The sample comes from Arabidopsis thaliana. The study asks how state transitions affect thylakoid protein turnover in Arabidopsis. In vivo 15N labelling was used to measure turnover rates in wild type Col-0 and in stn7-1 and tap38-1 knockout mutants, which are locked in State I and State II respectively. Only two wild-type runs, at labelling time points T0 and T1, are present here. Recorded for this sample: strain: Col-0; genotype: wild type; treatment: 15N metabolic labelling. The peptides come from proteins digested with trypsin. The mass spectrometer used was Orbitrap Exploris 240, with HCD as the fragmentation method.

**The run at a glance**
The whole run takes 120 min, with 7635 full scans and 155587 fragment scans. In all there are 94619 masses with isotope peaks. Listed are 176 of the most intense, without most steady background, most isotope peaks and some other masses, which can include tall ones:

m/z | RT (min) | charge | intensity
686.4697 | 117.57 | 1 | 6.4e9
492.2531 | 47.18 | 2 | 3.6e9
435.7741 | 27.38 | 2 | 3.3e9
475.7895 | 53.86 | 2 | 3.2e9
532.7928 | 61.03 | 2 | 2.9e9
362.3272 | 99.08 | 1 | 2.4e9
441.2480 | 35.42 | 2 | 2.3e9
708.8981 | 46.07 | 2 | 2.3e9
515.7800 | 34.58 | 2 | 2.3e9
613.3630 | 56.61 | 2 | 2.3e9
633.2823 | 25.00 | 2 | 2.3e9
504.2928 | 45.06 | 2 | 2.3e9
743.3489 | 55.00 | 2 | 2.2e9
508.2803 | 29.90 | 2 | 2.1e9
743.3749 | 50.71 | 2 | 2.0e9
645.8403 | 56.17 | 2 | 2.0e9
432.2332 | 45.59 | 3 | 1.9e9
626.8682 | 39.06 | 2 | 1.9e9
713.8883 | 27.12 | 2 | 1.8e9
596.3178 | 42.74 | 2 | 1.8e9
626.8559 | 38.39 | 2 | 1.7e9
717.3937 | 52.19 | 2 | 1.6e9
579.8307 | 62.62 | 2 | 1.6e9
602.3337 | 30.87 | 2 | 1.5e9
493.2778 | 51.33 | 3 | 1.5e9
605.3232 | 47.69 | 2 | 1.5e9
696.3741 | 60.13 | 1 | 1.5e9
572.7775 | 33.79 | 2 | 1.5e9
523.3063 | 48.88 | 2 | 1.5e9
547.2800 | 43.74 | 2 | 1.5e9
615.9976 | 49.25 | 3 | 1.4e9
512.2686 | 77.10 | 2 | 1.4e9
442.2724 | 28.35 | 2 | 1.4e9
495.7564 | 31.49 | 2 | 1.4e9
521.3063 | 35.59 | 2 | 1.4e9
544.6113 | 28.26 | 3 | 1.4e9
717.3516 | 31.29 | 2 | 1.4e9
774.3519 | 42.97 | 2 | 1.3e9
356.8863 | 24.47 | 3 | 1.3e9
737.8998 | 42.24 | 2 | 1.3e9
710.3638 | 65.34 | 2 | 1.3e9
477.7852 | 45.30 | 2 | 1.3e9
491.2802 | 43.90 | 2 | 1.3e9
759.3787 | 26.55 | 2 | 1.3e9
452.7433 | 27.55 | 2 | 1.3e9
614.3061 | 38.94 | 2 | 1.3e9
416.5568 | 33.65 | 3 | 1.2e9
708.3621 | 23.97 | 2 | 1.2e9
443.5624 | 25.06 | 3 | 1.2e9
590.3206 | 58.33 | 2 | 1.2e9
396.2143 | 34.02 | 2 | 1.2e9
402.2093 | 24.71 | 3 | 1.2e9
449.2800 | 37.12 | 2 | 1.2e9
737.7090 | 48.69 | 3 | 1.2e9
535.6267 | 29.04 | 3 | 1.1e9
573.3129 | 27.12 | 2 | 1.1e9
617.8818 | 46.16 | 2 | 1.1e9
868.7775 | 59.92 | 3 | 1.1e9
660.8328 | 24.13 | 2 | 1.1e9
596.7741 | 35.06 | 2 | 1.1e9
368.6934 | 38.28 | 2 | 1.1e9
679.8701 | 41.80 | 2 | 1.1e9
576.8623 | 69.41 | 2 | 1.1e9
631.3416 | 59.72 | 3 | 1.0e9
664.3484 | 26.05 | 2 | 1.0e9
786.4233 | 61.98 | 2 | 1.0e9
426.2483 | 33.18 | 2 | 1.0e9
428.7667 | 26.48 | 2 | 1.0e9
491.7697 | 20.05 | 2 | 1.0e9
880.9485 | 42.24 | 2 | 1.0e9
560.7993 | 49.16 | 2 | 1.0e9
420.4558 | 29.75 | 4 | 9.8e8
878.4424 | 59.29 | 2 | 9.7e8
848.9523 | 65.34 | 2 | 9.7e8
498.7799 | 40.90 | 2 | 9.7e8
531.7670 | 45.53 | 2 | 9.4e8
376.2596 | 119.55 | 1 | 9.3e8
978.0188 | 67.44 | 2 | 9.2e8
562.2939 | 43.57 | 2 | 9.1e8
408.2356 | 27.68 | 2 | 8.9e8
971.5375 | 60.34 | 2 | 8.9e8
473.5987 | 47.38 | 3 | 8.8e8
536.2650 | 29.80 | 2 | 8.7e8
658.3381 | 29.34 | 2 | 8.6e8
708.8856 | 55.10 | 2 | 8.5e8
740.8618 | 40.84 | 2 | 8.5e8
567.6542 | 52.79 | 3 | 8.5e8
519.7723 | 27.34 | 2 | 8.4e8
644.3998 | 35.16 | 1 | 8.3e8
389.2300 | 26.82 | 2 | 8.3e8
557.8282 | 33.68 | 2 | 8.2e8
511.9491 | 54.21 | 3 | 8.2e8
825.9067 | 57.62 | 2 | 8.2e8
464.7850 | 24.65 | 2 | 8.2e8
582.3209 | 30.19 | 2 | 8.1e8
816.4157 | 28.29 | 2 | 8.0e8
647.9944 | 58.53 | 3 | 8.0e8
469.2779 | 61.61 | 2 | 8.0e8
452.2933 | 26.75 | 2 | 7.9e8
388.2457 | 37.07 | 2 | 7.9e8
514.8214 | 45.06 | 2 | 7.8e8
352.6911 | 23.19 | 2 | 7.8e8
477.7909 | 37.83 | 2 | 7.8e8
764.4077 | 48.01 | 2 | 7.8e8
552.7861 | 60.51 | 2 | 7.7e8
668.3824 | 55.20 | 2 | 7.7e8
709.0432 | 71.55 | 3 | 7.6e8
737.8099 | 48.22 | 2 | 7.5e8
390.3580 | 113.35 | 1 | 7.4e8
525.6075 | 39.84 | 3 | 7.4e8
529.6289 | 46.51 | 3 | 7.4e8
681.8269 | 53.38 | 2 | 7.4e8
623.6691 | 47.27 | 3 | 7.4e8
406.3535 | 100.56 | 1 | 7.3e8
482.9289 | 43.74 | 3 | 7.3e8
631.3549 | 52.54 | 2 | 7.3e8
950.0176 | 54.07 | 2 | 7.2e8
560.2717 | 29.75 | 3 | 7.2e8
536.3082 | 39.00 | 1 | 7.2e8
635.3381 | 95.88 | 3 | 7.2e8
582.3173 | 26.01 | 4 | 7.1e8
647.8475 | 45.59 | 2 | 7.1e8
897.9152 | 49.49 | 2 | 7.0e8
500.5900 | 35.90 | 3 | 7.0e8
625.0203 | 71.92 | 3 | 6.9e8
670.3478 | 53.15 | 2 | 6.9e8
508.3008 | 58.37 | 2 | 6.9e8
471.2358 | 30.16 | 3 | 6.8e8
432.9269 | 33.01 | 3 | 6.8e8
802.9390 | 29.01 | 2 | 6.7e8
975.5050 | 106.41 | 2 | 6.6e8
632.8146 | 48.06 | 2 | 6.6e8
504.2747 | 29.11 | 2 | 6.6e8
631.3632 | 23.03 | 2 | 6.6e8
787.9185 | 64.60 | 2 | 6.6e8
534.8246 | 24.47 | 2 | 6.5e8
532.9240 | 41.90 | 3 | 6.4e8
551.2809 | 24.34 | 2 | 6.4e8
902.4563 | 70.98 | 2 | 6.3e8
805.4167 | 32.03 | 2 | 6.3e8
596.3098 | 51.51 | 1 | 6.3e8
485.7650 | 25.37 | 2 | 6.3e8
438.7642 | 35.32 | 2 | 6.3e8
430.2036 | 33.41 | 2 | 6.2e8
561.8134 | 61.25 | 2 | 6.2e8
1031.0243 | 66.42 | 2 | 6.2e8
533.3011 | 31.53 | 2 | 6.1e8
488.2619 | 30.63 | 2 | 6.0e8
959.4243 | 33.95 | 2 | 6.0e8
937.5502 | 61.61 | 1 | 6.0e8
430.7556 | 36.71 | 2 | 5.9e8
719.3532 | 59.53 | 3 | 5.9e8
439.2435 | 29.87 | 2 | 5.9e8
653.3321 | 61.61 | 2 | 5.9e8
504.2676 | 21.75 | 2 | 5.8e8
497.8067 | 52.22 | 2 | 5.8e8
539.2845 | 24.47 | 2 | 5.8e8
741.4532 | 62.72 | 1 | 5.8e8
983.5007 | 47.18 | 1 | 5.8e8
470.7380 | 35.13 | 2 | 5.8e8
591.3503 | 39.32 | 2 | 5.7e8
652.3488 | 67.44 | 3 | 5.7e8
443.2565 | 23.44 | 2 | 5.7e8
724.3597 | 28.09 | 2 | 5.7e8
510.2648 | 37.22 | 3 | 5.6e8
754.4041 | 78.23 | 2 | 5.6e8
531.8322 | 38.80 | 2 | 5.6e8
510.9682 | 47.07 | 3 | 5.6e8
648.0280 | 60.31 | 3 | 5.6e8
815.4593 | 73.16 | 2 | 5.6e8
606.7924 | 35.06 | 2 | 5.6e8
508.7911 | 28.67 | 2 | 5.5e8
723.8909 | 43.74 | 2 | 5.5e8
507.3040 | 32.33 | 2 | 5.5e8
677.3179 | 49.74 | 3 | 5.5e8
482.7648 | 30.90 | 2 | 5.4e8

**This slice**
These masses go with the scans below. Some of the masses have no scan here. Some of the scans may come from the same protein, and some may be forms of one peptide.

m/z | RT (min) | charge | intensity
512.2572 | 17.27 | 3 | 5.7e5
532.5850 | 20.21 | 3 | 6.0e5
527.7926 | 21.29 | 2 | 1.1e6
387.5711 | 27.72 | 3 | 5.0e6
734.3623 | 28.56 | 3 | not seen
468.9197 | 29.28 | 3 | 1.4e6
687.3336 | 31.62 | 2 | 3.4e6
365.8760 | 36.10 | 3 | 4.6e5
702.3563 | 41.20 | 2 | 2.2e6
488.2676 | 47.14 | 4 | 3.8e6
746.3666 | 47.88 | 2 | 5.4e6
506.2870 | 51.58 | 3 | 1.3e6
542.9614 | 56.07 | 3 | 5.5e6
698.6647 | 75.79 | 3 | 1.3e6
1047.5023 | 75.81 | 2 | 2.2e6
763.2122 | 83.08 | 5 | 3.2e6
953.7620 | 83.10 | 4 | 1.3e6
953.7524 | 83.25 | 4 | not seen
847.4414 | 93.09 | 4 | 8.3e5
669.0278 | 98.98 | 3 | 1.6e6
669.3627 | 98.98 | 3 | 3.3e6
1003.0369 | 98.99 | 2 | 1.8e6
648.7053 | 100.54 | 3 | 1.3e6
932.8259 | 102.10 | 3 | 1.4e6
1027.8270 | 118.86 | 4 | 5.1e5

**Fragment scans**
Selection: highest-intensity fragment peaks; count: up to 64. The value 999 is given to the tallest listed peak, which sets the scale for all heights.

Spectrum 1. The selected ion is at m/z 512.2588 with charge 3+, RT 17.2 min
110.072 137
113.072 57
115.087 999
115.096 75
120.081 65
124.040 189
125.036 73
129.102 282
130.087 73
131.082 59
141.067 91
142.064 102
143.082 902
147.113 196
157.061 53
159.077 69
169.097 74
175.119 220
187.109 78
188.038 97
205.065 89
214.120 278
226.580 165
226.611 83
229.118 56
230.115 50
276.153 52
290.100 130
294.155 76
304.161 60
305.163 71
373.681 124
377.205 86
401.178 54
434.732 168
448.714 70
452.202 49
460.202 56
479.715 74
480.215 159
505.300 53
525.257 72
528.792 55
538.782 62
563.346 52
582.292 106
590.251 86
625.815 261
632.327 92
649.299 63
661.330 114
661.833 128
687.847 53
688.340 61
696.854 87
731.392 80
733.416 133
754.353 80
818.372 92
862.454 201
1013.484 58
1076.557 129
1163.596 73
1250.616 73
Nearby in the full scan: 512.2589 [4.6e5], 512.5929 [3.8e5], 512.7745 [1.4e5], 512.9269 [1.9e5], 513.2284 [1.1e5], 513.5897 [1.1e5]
Call: AAAASSDVEEVKTEK, very high, 99%
Ion assignments: 115.087 (a2); 129.102 (y1-H2O); 130.087 (y1-NH3); 131.082 (internal AS-CO); 141.067 (internal AS-H2O); 143.082 (b2); 147.113 (y1); 159.077 (internal AS); 214.120 (b3); 229.118 (internal VE); 230.115 (internal AAS); 276.153 (y2); 290.100 (internal SSD); 377.205 (y3); 505.300 (y4); 538.782 (y9(2+)); 582.292 (y10(2+)); 625.815 (y11(2+)); 661.330 (y12(2+)); 661.833 (y12(2+) M+1); 687.847 (y13-H2O(2+)); 688.340 (y13-NH3(2+)); 696.854 (y13(2+)); 733.416 (y6); 862.454 (y7); 1076.557 (y9); 1163.596 (y10); 1250.616 (y11)

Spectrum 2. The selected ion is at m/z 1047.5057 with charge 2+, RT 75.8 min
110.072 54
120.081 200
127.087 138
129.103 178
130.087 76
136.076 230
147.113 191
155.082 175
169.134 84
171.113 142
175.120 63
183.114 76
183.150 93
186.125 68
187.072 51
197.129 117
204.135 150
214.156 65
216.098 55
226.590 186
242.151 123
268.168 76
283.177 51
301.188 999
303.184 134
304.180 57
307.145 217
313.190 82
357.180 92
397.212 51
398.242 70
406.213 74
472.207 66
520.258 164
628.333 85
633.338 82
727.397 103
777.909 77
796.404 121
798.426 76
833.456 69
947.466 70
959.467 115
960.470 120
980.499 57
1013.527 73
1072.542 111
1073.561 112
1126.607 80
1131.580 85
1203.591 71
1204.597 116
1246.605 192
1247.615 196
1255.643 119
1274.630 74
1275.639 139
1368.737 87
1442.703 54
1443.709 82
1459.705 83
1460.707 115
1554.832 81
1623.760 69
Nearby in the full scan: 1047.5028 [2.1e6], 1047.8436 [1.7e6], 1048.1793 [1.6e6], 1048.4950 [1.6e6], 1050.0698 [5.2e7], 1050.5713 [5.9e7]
Call: LGADDYGQAMLYYLNVC[+57.0215]K, high, 90%
Ion assignments: 129.103 (y1-H2O); 130.087 (y1-NH3); 136.076 (Imm-Y); 147.113 (y1); 171.113 (b2); 214.156 (a3); 242.151 (b3); 307.145 (y2); 357.180 (b4); 406.213 (y3); 472.207 (b5); 520.258 (y4); 633.338 (y5); 796.404 (y6); 959.467 (y7); 960.470 (y7 M+1); 1072.542 (y8); 1203.591 (y9); 1274.630 (y10); 1459.705 (y12); 1460.707 (y12 M+1)

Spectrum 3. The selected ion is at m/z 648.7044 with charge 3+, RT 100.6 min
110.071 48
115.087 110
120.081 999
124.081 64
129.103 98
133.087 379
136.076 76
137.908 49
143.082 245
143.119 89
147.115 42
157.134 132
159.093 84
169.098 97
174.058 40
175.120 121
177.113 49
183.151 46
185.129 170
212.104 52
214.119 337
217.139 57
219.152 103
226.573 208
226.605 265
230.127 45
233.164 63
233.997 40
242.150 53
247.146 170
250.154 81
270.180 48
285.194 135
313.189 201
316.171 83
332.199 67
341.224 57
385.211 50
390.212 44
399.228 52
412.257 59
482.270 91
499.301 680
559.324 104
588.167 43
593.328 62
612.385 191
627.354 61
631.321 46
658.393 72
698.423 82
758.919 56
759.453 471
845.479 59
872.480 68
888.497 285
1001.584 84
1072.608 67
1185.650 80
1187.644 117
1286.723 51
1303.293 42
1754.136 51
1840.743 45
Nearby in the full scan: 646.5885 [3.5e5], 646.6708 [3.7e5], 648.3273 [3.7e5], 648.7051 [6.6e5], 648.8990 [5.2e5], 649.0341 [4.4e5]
Call: AAAVVFVVDALEFLPNIR, very high, 99%
Ion assignments: 115.087 (a2); 120.081 (Imm-F); 143.082 (b2); 157.134 (internal AL-CO); 175.120 (y1); 185.129 (internal AL); 212.104 (internal PN); 214.119 (b3); 219.152 (internal VF-CO); 242.150 (internal AAV); 247.146 (internal VF); 250.154 (y4(2+)); 270.180 (internal AVV); 285.194 (a4); 313.189 (b4); 385.211 (internal VVDA); 399.228 (internal VDAL); 412.257 (b5); 482.270 (y4-NH3); 499.301 (y4); 559.324 (b6); 612.385 (y5); 658.393 (b7); 759.453 (y6); 872.480 (b9); 888.497 (y7); 1001.584 (y8); 1072.608 (y9); 1185.650 (b12); 1187.644 (y10); 1286.723 (y11)

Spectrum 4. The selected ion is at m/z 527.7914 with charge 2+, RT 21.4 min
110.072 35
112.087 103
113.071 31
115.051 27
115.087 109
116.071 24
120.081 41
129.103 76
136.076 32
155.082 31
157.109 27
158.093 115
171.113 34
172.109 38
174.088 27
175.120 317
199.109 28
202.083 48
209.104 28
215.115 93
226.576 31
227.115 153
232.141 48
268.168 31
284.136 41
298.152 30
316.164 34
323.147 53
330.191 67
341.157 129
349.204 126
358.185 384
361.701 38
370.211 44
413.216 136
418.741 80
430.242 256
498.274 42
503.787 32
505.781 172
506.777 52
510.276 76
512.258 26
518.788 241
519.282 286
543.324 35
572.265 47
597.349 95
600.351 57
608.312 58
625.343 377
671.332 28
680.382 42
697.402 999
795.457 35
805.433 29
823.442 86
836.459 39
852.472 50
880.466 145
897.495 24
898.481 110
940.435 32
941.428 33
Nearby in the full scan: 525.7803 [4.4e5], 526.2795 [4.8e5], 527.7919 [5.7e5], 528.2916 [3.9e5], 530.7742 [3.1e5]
Call: TTFKFPTGR, very high, 99%
Ion assignments: 112.087 (Imm-R-NH3); 120.081 (Imm-F); 157.109 (y1-H2O); 158.093 (y1-NH3); 175.120 (y1); 215.115 (y2-NH3); 232.141 (y2); 316.164 (y3-NH3); 361.701 (b6(2+)); 413.216 (y4-NH3); 430.242 (y4); 518.788 (prec-H2O(2+)); 519.282 (prec-NH3(2+)); 608.312 (b5-NH3); 625.343 (b5); 805.433 (b7-H2O); 823.442 (b7); 852.472 (y7); 880.466 (b8)

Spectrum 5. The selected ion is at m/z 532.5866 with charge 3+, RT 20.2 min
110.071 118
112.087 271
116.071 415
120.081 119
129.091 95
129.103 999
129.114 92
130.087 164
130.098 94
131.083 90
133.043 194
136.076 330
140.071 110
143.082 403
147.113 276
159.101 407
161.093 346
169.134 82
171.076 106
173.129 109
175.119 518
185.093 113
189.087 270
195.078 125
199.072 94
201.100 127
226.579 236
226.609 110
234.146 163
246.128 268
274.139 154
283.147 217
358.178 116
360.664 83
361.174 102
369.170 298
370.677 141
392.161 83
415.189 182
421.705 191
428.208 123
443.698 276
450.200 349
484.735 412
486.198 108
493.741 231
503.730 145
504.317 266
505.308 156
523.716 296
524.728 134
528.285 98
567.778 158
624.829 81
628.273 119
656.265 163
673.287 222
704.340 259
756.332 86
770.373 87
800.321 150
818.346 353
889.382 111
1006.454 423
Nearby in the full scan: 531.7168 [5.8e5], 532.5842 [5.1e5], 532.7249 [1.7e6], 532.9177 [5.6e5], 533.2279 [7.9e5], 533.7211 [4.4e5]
Call: STC[+57.0215]IKPC[+57.0215]AEDSLSK, high, 90%
Ion assignments: 129.103 (y1-H2O); 130.087 (y1-NH3); 133.043 (Imm-C(cam)); 147.113 (y1); 161.093 (a2); 171.076 (b2-H2O); 189.087 (b2); 234.146 (y2); 415.189 (b7-H2O(2+)); 503.730 (y9(2+)); 567.778 (y10(2+)); 704.340 (y12(2+)); 1006.454 (y9)

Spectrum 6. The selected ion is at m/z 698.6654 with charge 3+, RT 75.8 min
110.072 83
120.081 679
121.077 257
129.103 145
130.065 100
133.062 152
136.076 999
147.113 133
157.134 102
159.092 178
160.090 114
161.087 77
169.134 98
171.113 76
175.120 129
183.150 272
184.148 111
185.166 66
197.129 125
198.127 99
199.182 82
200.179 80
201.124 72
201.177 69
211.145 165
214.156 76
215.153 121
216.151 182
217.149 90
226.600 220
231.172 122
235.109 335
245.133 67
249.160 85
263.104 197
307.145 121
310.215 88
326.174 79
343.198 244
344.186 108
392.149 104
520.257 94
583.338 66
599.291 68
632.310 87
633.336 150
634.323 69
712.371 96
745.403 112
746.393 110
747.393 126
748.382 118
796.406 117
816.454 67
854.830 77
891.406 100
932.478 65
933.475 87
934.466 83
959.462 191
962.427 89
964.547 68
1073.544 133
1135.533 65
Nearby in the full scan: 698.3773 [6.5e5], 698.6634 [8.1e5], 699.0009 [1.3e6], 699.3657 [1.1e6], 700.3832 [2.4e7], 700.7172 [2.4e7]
The same neutral mass as scan 2, at another charge and at about the same time. The peaks in common include that scan's b2, y1, y2, y4, y5, y6 and y7.
Call: LGADDYGQAMLYYLNVC[+57.0215]K, high, 90%
Ion assignments: 129.103 (y1-H2O); 136.076 (Imm-Y); 147.113 (y1); 171.113 (b2); 214.156 (a3); 307.145 (y2); 520.257 (y4); 633.336 (y5); 796.406 (y6); 959.462 (y7); 962.427 (y16(2+))

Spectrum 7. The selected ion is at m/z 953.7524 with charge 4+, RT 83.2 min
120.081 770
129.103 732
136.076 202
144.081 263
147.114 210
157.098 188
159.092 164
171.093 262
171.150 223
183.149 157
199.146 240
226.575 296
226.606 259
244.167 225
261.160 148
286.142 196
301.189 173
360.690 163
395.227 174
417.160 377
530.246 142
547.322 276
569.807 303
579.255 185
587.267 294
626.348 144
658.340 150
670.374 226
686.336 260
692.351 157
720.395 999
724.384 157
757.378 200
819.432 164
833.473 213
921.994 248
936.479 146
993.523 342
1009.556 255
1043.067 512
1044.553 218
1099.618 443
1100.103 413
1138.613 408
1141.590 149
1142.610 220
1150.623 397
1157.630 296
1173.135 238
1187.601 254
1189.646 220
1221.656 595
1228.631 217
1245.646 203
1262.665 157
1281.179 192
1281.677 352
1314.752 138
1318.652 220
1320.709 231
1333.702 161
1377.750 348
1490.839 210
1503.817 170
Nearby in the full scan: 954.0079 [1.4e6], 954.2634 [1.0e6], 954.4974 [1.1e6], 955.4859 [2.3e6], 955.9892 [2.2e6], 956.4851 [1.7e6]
Call: VVVKDEPLEEISEFLVDNDDVLDKESIVSALKPK, high, 90%
Ion assignments: 120.081 (Imm-F); 129.103 (y1-H2O); 147.114 (y1); 171.150 (a2); 199.146 (b2); 244.167 (y2); 569.807 (b10(2+)); 626.348 (b11(2+)); 670.374 (b6); 993.523 (y18(2+)); 1009.556 (b9); 1043.067 (y19(2+)); 1099.618 (y20(2+)); 1138.613 (b10); 1173.135 (y21(2+)); 1228.631 (y22-H2O(2+)); 1281.179 (y23(2+)); 1281.677 (y23(2+) M+1); 1314.752 (y12); 1320.709 (b12-H2O)

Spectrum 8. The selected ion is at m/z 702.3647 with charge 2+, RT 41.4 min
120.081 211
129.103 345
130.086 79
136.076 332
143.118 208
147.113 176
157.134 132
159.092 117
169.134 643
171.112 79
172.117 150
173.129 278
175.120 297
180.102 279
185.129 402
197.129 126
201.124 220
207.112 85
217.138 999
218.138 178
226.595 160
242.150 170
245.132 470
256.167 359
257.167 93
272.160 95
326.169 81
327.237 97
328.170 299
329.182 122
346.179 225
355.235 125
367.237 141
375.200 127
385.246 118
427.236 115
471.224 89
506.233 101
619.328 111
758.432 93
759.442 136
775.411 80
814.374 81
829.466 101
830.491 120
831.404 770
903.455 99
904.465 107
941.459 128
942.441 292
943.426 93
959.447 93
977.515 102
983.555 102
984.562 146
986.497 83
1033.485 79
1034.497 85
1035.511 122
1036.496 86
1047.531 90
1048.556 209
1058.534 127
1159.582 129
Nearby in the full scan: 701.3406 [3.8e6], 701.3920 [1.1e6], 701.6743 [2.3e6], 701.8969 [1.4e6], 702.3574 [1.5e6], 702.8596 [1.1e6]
Call: MLTVQPDLMNNK, high, 90%
Ion assignments: 129.103 (y1-H2O); 130.086 (y1-NH3); 147.113 (y1); 217.138 (a2); 245.132 (b2); 326.169 (internal PDL); 328.170 (b3-H2O); 329.182 (internal TVQ); 346.179 (b3); 375.200 (y3); 427.236 (b4-H2O); 471.224 (y8-H2O(2+)); 619.328 (y5); 814.374 (y7-NH3); 831.404 (y7); 941.459 (y8-H2O); 942.441 (y8-NH3); 1058.534 (y9); 1159.582 (y10)

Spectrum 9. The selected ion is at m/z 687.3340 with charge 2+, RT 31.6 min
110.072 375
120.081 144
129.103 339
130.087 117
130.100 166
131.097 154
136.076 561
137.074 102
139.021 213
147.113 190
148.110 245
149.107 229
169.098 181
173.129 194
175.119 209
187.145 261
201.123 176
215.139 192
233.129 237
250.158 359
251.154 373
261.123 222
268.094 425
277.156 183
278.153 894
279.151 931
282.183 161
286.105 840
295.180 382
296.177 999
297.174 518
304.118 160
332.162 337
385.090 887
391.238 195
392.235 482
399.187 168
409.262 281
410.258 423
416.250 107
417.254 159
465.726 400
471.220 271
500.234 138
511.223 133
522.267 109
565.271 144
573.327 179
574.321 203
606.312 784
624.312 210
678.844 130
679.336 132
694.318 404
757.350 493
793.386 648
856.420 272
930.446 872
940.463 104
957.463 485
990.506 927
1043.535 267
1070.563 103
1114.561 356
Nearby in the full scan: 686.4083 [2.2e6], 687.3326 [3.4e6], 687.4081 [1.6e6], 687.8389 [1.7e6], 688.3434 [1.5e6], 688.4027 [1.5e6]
Call: DSTITVGTQHSLD, high, 90%
Ion assignments: 110.072 (Imm-H); 286.105 (b3-H2O); 304.118 (b3); 399.187 (b4-H2O); 471.220 (y4); 500.234 (b5-H2O); 757.350 (y7); 856.420 (y8); 957.463 (y9); 1070.563 (y10)

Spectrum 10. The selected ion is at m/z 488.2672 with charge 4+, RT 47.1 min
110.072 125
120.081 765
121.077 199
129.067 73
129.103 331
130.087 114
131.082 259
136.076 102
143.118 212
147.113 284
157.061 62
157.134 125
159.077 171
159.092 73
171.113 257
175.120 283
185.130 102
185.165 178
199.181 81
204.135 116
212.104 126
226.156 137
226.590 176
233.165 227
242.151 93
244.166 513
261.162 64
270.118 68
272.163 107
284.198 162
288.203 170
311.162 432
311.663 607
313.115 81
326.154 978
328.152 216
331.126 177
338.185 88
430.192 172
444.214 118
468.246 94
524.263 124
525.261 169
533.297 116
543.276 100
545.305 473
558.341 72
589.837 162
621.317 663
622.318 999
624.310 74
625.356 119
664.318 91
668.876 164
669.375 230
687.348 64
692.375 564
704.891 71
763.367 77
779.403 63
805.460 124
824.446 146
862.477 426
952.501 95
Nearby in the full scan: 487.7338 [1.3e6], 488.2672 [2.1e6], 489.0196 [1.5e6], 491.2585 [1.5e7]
Call: VN[+0.9840]SAGIASALIQHEWKPK, high, 95%
Ion assignments: 110.072 (Imm-H); 129.103 (y1-H2O); 130.087 (y1-NH3); 147.113 (y1); 159.092 (Imm-W); 226.156 (y2-H2O); 244.166 (y2); 430.192 (b5); 468.246 (y7-NH3(2+)); 525.261 (b6-H2O); 533.297 (y8(2+)); 543.276 (b6); 558.341 (y4); 589.837 (y9(2+)); 625.356 (y10(2+)); 668.876 (y11(2+)); 669.375 (y5-H2O); 824.446 (y6); 952.501 (y7)

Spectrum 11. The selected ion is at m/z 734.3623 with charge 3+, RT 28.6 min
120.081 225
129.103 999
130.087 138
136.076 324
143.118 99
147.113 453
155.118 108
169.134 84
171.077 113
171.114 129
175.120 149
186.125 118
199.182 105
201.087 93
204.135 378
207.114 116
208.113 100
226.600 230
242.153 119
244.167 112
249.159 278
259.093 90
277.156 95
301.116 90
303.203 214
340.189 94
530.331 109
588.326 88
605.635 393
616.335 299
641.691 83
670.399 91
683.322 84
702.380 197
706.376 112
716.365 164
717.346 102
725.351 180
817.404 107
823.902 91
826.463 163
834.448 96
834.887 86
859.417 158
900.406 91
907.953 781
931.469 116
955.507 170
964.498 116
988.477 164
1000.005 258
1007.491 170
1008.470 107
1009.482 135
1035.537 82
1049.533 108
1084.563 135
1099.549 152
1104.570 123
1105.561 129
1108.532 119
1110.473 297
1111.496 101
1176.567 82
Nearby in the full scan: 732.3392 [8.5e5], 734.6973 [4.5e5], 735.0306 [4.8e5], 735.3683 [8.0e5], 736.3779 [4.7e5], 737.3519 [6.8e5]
Call: KLSESAPLEEEGNDGN[+0.9840]GAVVGK, high, 95%
Ion assignments: 129.103 (y1-H2O); 130.087 (y1-NH3); 147.113 (y1); 186.125 (y2-H2O); 204.135 (y2); 301.116 (internal EGN); 303.203 (y3); 340.189 (internal PLE); 530.331 (y6); 616.335 (b6); 702.380 (y8); 817.404 (y9); 826.463 (b8); 900.406 (b18(2+)); 955.507 (b9); 988.477 (y11); 1084.563 (b10)

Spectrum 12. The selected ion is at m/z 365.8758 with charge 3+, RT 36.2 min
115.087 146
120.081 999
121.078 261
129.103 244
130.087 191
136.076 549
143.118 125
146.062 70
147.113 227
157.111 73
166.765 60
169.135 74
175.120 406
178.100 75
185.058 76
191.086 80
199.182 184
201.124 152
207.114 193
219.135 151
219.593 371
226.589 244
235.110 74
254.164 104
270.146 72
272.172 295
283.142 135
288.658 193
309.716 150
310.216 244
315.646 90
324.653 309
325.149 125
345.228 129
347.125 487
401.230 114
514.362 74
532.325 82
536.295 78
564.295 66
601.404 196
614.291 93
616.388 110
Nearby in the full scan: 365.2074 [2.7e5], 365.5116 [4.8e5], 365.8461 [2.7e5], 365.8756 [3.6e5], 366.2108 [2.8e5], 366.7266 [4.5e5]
Call: RPFYFLPR, very high, 98%
Ion assignments: 120.081 (Imm-F); 136.076 (Imm-Y); 157.111 (y1-H2O); 175.120 (y1); 254.164 (b2); 272.172 (y2); 401.230 (b3); 532.325 (y4); 564.295 (b4)

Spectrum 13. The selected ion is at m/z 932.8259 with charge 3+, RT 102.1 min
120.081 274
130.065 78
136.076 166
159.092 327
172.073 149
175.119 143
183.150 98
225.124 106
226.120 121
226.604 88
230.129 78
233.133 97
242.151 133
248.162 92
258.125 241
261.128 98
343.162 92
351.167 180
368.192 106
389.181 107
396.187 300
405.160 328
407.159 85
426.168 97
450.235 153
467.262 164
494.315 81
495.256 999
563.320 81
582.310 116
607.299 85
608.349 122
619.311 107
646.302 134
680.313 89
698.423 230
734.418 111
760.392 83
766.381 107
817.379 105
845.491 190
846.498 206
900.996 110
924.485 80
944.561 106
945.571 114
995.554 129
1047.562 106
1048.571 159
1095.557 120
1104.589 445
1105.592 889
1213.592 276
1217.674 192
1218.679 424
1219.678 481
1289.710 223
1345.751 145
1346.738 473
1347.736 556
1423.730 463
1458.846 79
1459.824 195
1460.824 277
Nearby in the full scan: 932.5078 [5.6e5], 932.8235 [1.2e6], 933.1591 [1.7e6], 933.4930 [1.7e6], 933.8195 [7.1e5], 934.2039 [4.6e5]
Call: [-17.0265]-QLGNVIFYDLNLPLPLWHSSEETK, high, 90%
Ion assignments: 120.081 (Imm-F); 136.076 (Imm-Y); 159.092 (Imm-W); 225.124 (b2); 248.162 (y2); 343.162 (internal DLN); 368.192 (a4); 396.187 (b4); 426.168 (internal FYD); 467.262 (a5); 495.256 (b5); 607.299 (y10(2+)); 608.349 (b6); 680.313 (y6); 760.392 (y13-NH3(2+)); 817.379 (y7); 1213.592 (y10); 1423.730 (y12)

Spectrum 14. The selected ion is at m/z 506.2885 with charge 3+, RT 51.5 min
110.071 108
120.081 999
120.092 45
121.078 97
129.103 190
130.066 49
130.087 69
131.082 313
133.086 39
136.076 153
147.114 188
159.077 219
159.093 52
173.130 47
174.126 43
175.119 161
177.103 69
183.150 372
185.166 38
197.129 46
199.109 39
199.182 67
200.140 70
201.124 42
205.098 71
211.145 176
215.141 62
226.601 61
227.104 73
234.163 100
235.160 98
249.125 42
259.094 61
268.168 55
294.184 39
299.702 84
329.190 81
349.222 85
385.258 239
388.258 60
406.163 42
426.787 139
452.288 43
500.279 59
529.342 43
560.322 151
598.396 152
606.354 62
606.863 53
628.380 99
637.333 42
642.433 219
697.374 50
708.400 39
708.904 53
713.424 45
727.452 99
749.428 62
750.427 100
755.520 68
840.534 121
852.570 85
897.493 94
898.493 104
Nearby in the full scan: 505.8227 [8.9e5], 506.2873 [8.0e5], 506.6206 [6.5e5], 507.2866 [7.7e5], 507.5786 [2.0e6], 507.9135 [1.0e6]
Call: TGFEEILVKDPLR, very high, 99%
Ion assignments: 120.081 (Imm-F); 131.082 (a2); 159.077 (b2); 175.119 (y1); 385.258 (y3); 406.163 (internal FEE); 606.354 (y10(2+)); 628.380 (y5); 708.400 (y12(2+)); 708.904 (y12(2+) M+1); 727.452 (y6); 840.534 (y7)

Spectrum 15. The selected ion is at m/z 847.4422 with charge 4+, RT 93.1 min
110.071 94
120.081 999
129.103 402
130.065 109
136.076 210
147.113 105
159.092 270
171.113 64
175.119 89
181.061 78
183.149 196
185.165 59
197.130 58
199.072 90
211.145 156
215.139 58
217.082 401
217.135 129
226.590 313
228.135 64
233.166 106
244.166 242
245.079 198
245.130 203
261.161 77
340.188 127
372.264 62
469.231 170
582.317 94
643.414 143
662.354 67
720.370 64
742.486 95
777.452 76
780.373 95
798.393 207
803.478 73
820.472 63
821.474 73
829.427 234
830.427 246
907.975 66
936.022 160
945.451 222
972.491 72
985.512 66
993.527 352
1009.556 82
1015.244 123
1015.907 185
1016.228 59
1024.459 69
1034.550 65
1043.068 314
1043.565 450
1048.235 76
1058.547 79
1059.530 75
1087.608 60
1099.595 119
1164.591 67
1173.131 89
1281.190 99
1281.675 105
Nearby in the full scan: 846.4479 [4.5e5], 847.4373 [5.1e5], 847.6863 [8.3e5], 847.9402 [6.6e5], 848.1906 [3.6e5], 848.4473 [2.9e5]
Against scan 7, this peptide measures about 425.24 Da lighter. The peaks in common include that scan's y1, y2, y18(2+), y19(2+), y20(2+), y21(2+) and y23(2+).
Call: DEPLEEISEFLVDNDDVLDKESIVSALKPK, high, 90%
Ion assignments: 120.081 (Imm-F); 129.103 (y1-H2O); 147.113 (y1); 215.139 (y6(3+)); 217.082 (a2); 244.166 (y2); 245.079 (b2); 340.188 (internal EPL); 372.264 (y3); 469.231 (internal EPLE); 582.317 (internal PLEEI); 643.414 (y6); 742.486 (y7); 821.474 (y15(2+)); 936.022 (y17(2+)); 993.527 (y18(2+)); 1024.459 (b9-H2O); 1034.550 (y19-NH3(2+)); 1043.068 (y19(2+)); 1043.565 (y19(2+) M+1); 1048.235 (y28(3+)); 1099.595 (y20(2+)); 1173.131 (y21(2+)); 1281.190 (y23(2+))

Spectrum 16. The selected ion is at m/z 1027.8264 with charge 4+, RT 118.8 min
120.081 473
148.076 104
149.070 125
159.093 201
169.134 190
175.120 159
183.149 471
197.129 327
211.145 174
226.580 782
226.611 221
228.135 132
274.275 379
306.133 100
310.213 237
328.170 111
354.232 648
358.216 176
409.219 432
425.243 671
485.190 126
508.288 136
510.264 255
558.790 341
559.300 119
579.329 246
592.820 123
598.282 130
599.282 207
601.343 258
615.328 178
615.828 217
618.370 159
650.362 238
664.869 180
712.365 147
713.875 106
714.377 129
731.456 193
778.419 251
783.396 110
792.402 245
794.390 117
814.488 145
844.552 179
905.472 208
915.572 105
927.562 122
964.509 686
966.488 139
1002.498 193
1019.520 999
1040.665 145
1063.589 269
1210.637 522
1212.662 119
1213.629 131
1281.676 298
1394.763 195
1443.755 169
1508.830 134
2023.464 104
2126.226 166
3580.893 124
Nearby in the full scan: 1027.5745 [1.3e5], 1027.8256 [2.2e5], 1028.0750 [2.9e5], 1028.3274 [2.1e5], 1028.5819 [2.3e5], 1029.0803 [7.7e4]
Call: LPEAYAFLNPIVDVMPVIPLFFLLLAFVWQAAVSFR at M+1, high, 90%
Ion assignments: 120.081 (Imm-F); 159.093 (Imm-W); 169.134 (internal PV-CO); 175.120 (y1); 183.149 (a2); 197.129 (internal PV); 211.145 (b2); 228.135 (internal LN); 310.213 (internal PIV); 328.170 (internal VMP); 358.216 (internal PLF); 409.219 (y3); 425.243 (internal PIVD); 508.288 (y4); 579.329 (y5); 618.370 (internal PLFFL); 650.362 (y6); 778.419 (y7); 792.402 (b7); 905.472 (b8); 964.509 (y8); 1002.498 (b9-NH3); 1019.520 (b9); 1210.637 (y10); 1281.676 (y11); 1394.763 (y12); 1443.755 (b13)

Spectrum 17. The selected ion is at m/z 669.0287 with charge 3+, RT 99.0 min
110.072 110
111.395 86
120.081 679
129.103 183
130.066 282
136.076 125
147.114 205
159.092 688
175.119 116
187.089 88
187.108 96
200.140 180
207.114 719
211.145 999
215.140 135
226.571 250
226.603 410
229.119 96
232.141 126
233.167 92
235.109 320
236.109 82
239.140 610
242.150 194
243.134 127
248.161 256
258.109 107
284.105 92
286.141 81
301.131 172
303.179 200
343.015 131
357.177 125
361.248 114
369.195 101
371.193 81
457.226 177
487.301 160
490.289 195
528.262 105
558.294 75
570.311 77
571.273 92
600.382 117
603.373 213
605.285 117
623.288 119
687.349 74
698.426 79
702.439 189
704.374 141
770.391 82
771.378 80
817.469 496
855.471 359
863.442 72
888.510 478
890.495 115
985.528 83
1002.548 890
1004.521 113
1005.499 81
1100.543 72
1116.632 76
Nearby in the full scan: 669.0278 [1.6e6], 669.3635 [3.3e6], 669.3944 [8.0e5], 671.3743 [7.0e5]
Call: SFIQEVWNLADVIEITK, very high, 99%
Ion assignments: 120.081 (Imm-F); 129.103 (y1-H2O); 147.114 (y1); 159.092 (Imm-W); 207.114 (a2); 235.109 (b2); 248.161 (y2); 286.141 (internal ADV); 357.177 (internal QEV); 361.248 (y3); 371.193 (internal IQE); 490.289 (y4); 603.373 (y5); 605.285 (b5); 702.439 (y6); 704.374 (b6); 817.469 (y7); 888.510 (y8); 1100.543 (b9-NH3)

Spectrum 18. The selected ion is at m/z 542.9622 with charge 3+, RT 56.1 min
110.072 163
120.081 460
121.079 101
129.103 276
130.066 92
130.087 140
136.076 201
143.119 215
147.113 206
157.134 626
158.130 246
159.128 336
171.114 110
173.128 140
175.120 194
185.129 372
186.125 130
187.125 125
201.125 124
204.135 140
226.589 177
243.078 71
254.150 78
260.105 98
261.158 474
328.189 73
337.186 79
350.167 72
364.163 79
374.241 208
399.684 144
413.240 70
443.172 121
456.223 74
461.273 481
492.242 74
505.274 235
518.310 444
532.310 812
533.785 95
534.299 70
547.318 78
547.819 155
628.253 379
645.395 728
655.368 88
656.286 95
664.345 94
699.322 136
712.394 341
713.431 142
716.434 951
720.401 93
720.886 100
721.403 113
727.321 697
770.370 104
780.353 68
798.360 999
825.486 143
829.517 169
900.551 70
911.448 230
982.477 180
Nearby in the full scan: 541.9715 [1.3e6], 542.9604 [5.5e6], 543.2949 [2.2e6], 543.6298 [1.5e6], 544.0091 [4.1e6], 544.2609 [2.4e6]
Call: APGGC[+57.0215]AGGVAIALASLGGK, very high, 98%
Ion assignments: 129.103 (y1-H2O); 130.087 (y1-NH3); 143.119 (internal VA-CO); 147.113 (y1); 157.134 (internal AI-CO); 171.114 (internal VA); 173.128 (internal SL-CO); 185.129 (internal AI); 186.125 (y2-H2O); 201.125 (internal SL); 204.135 (y2); 261.158 (y3); 374.241 (y4); 443.172 (b5); 461.273 (y5); 532.310 (y6); 628.253 (b8); 645.395 (y7); 699.322 (a9); 716.434 (y8); 720.886 (y17-H2O(2+)); 727.321 (b9); 780.353 (b10-H2O); 798.360 (b10); 829.517 (y9); 900.551 (y10); 911.448 (b11); 982.477 (b12)

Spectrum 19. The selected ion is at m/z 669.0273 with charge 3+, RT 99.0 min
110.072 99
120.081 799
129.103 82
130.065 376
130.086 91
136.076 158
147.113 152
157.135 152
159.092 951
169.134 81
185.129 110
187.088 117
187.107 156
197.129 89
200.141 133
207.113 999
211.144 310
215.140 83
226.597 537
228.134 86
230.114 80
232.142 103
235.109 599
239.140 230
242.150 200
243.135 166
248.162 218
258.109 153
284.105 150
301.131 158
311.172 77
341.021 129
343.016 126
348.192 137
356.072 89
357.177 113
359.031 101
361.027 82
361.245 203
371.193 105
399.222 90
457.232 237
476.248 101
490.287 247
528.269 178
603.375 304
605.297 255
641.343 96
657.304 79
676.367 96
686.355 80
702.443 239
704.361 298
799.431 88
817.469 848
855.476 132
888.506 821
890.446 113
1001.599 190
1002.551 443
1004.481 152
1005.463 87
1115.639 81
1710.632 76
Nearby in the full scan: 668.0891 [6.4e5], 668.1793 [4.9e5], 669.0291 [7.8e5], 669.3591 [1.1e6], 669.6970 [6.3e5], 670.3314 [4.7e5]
Same precursor as scan 17 and at about the same time. Shared peaks include scan 17's y1, y2, y3, y4, y5, y6, y7 and y8.
Call: SFIQEVWNLADVIEITK, very high, 99%
Ion assignments: 120.081 (Imm-F); 129.103 (y1-H2O); 130.086 (y1-NH3); 147.113 (y1); 157.135 (internal LA-CO); 159.092 (Imm-W); 185.129 (internal LA); 197.129 (internal IT-H2O); 200.141 (internal NL-CO); 207.113 (a2); 215.140 (internal IT); 228.134 (internal NL); 230.114 (internal QE-CO); 235.109 (b2); 242.150 (internal IQ); 243.135 (internal IE); 248.162 (y2); 258.109 (internal QE); 301.131 (internal WN); 348.192 (b3); 357.177 (internal QEV); 361.245 (y3); 371.193 (internal IQE); 399.222 (internal LADV); 457.232 (internal DVIE); 476.248 (b4); 490.287 (y4); 603.375 (y5); 605.297 (b5); 676.367 (a6); 686.355 (b6-H2O); 702.443 (y6); 704.361 (b6); 817.469 (y7); 888.506 (y8); 890.446 (b7); 1001.599 (y9); 1004.481 (b8); 1115.639 (y10)

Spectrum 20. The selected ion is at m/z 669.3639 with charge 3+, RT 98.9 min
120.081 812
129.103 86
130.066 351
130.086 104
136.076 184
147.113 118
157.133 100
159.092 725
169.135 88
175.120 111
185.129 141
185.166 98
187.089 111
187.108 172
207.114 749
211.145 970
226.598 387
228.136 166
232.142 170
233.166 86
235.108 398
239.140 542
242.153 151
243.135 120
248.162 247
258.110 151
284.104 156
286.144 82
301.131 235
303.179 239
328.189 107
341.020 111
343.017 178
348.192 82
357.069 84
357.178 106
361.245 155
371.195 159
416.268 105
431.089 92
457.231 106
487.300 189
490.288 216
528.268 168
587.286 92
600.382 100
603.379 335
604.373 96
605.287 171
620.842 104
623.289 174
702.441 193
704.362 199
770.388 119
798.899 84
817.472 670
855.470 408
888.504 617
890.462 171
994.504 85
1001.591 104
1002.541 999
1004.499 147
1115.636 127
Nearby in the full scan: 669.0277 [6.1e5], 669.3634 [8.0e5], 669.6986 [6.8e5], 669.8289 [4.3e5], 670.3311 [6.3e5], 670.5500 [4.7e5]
Call: SFIQEVWNLADVIEITK at M+1, high, 85%
Ion assignments: 120.081 (Imm-F); 129.103 (y1-H2O); 130.086 (y1-NH3); 147.113 (y1); 157.133 (internal LA-CO); 159.092 (Imm-W); 185.129 (internal LA); 207.114 (a2); 228.136 (internal NL); 235.108 (b2); 242.153 (internal IQ); 243.135 (internal IE); 248.162 (y2); 258.110 (internal QE); 301.131 (internal WN); 328.189 (internal DVI); 348.192 (b3); 357.178 (internal QEV); 361.245 (y3); 371.195 (internal IQE); 457.231 (internal DVIE); 490.288 (y4); 587.286 (b5-H2O); 603.379 (y5); 605.287 (b5); 702.441 (y6); 704.362 (b6); 817.472 (y7); 888.504 (y8); 1001.591 (y9); 1115.636 (y10)

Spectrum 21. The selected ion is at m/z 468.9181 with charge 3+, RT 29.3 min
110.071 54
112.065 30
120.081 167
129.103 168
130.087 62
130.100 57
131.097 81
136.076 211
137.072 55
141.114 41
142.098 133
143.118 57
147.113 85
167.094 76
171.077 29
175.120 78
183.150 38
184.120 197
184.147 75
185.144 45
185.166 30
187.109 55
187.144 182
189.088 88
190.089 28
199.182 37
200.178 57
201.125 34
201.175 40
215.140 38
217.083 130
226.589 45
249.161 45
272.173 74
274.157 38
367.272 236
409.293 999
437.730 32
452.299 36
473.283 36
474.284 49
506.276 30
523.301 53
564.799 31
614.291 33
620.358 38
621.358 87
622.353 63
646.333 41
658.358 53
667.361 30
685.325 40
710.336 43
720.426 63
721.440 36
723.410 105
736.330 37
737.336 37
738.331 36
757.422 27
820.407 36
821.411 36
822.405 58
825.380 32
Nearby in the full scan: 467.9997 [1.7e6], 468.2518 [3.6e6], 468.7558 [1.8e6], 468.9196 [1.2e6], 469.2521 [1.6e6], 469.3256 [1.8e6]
Call: LYEELVKEEPR, high, 90%
Ion assignments: 136.076 (Imm-Y); 175.120 (y1); 249.161 (a2); 272.173 (y2); 564.799 (y9(2+)); 646.333 (y10(2+)); 658.358 (y5); 757.422 (y6)

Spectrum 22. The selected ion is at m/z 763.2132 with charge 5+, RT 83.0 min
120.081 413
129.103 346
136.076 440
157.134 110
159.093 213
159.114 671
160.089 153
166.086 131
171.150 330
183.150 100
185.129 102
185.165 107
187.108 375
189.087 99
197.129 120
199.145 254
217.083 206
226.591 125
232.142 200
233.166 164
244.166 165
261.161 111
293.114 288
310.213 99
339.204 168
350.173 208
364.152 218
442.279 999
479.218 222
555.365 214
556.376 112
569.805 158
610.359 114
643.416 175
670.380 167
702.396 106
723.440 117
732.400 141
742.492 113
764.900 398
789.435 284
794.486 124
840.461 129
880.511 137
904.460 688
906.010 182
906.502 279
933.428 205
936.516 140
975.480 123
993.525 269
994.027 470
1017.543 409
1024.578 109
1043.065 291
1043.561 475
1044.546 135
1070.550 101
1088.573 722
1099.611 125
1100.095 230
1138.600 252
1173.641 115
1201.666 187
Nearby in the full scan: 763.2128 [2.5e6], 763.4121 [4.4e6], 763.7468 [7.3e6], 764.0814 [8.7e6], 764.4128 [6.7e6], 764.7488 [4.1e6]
Same neutral mass as scan 7, at another charge and at about the same time. Shared peaks include that scan's b2, b6, b10, b10(2+), y2, y18(2+), y19(2+) and y20(2+).
Call: VVVKDEPLEEISEFLVDNDDVLDKESIVSALKPK, high, 90%
Ion assignments: 120.081 (Imm-F); 129.103 (y1-H2O); 171.150 (a2); 199.145 (b2); 244.166 (y2); 556.376 (y5); 569.805 (b10(2+)); 643.416 (y6); 670.380 (b6); 742.492 (y7); 880.511 (b8); 993.525 (y18(2+)); 994.027 (y18(2+) M+1); 1043.065 (y19(2+)); 1043.561 (y19(2+) M+1); 1099.611 (y20(2+)); 1138.600 (b10)
Likely co-fragmented peptide: SVYEPLQTGLIAIDSM[+15.9949]IPIGR (3+, m/z 763.75): 187.108 (b2); 232.142 (y2); 350.173 (b3); 442.279 (y4); 479.218 (b4); 555.365 (y5); 702.396 (y6); 789.435 (y7); 904.460 (y8); 975.480 (b9); 1017.543 (y9); 1088.573 (b10); 1201.666 (y11)

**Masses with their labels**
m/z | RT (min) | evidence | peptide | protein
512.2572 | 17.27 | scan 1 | AAAASSDVEEVKTEK | FLN2
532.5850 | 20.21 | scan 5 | STC[+57.0215]IKPC[+57.0215]AEDSLSK | FLN2
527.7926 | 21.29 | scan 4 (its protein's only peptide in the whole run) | TTFKFPTGR | GLIP4 (or a close relative) (rests on one peptide)
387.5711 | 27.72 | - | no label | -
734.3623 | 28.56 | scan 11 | KLSESAPLEEEGNDGN[+0.9840]GAVVGK | FLN2
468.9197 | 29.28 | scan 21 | LYEELVKEEPR | Uncharacterized protein (A0A5S9X4W7)
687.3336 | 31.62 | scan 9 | DSTITVGTQHSLD | VDAC1
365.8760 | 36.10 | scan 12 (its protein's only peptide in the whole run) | RPFYFLPR | F9H16.4 (rests on one peptide)
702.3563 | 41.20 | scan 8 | MLTVQPDLMNNK | FLN2
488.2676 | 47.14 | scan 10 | VN[+0.9840]SAGIASALIQHEWKPK | VDAC1
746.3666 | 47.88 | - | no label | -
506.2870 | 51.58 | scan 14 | TGFEEILVKDPLR | Uncharacterized protein (A0A5S9X4W7)
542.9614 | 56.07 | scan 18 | APGGC[+57.0215]AGGVAIALASLGGK | FLN2
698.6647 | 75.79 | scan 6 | LGADDYGQAMLYYLNVC[+57.0215]K | FLN2
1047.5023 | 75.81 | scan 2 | LGADDYGQAMLYYLNVC[+57.0215]K | FLN2
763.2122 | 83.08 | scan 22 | VVVKDEPLEEISEFLVDNDDVLDKESIVSALKPK | FLN2
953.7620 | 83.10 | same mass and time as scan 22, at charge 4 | VVVKDEPLEEISEFLVDNDDVLDKESIVSALKPK | FLN2
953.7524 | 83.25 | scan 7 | VVVKDEPLEEISEFLVDNDDVLDKESIVSALKPK | FLN2
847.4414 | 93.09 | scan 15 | DEPLEEISEFLVDNDDVLDKESIVSALKPK | FLN2
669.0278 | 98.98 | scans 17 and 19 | SFIQEVWNLADVIEITK | FLN2
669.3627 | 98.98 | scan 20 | SFIQEVWNLADVIEITK at M+1 | FLN2
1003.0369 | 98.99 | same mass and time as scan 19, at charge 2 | SFIQEVWNLADVIEITK | FLN2
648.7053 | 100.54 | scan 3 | AAAVVFVVDALEFLPNIR | MSF3.15
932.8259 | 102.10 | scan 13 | [-17.0265]-QLGNVIFYDLNLPLPLWHSSEETK | FLN2
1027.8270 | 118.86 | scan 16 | LPEAYAFLNPIVDVMPVIPLFFLLLAFVWQAAVSFR at M+1 | psbK

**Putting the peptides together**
- Scans 1, 2, 5, 6, 7, 8, 11, 13, 15, 17, 18, 19, 20 and 22: 10 peptides of Fructokinase-like 2, chloroplastic (FLN2, F4I0K2). These scans cover residues 50-71, 85-118, 126-140, 249-267, 274-291, 320-333, 372-412 and 505-516 of its 614 residues.
- Scans 9 and 10: 2 peptides of Mitochondrial outer membrane protein porin 1 (VDAC1, Q9SRH5). These scans cover residues 210-222 and 231-248 of its 276 residues.
- Scans 14 and 21: 2 peptides of Uncharacterized protein (At2g37400, A0A5S9X4W7). These scans cover residues 185-197 and 261-271 of its 333 residues.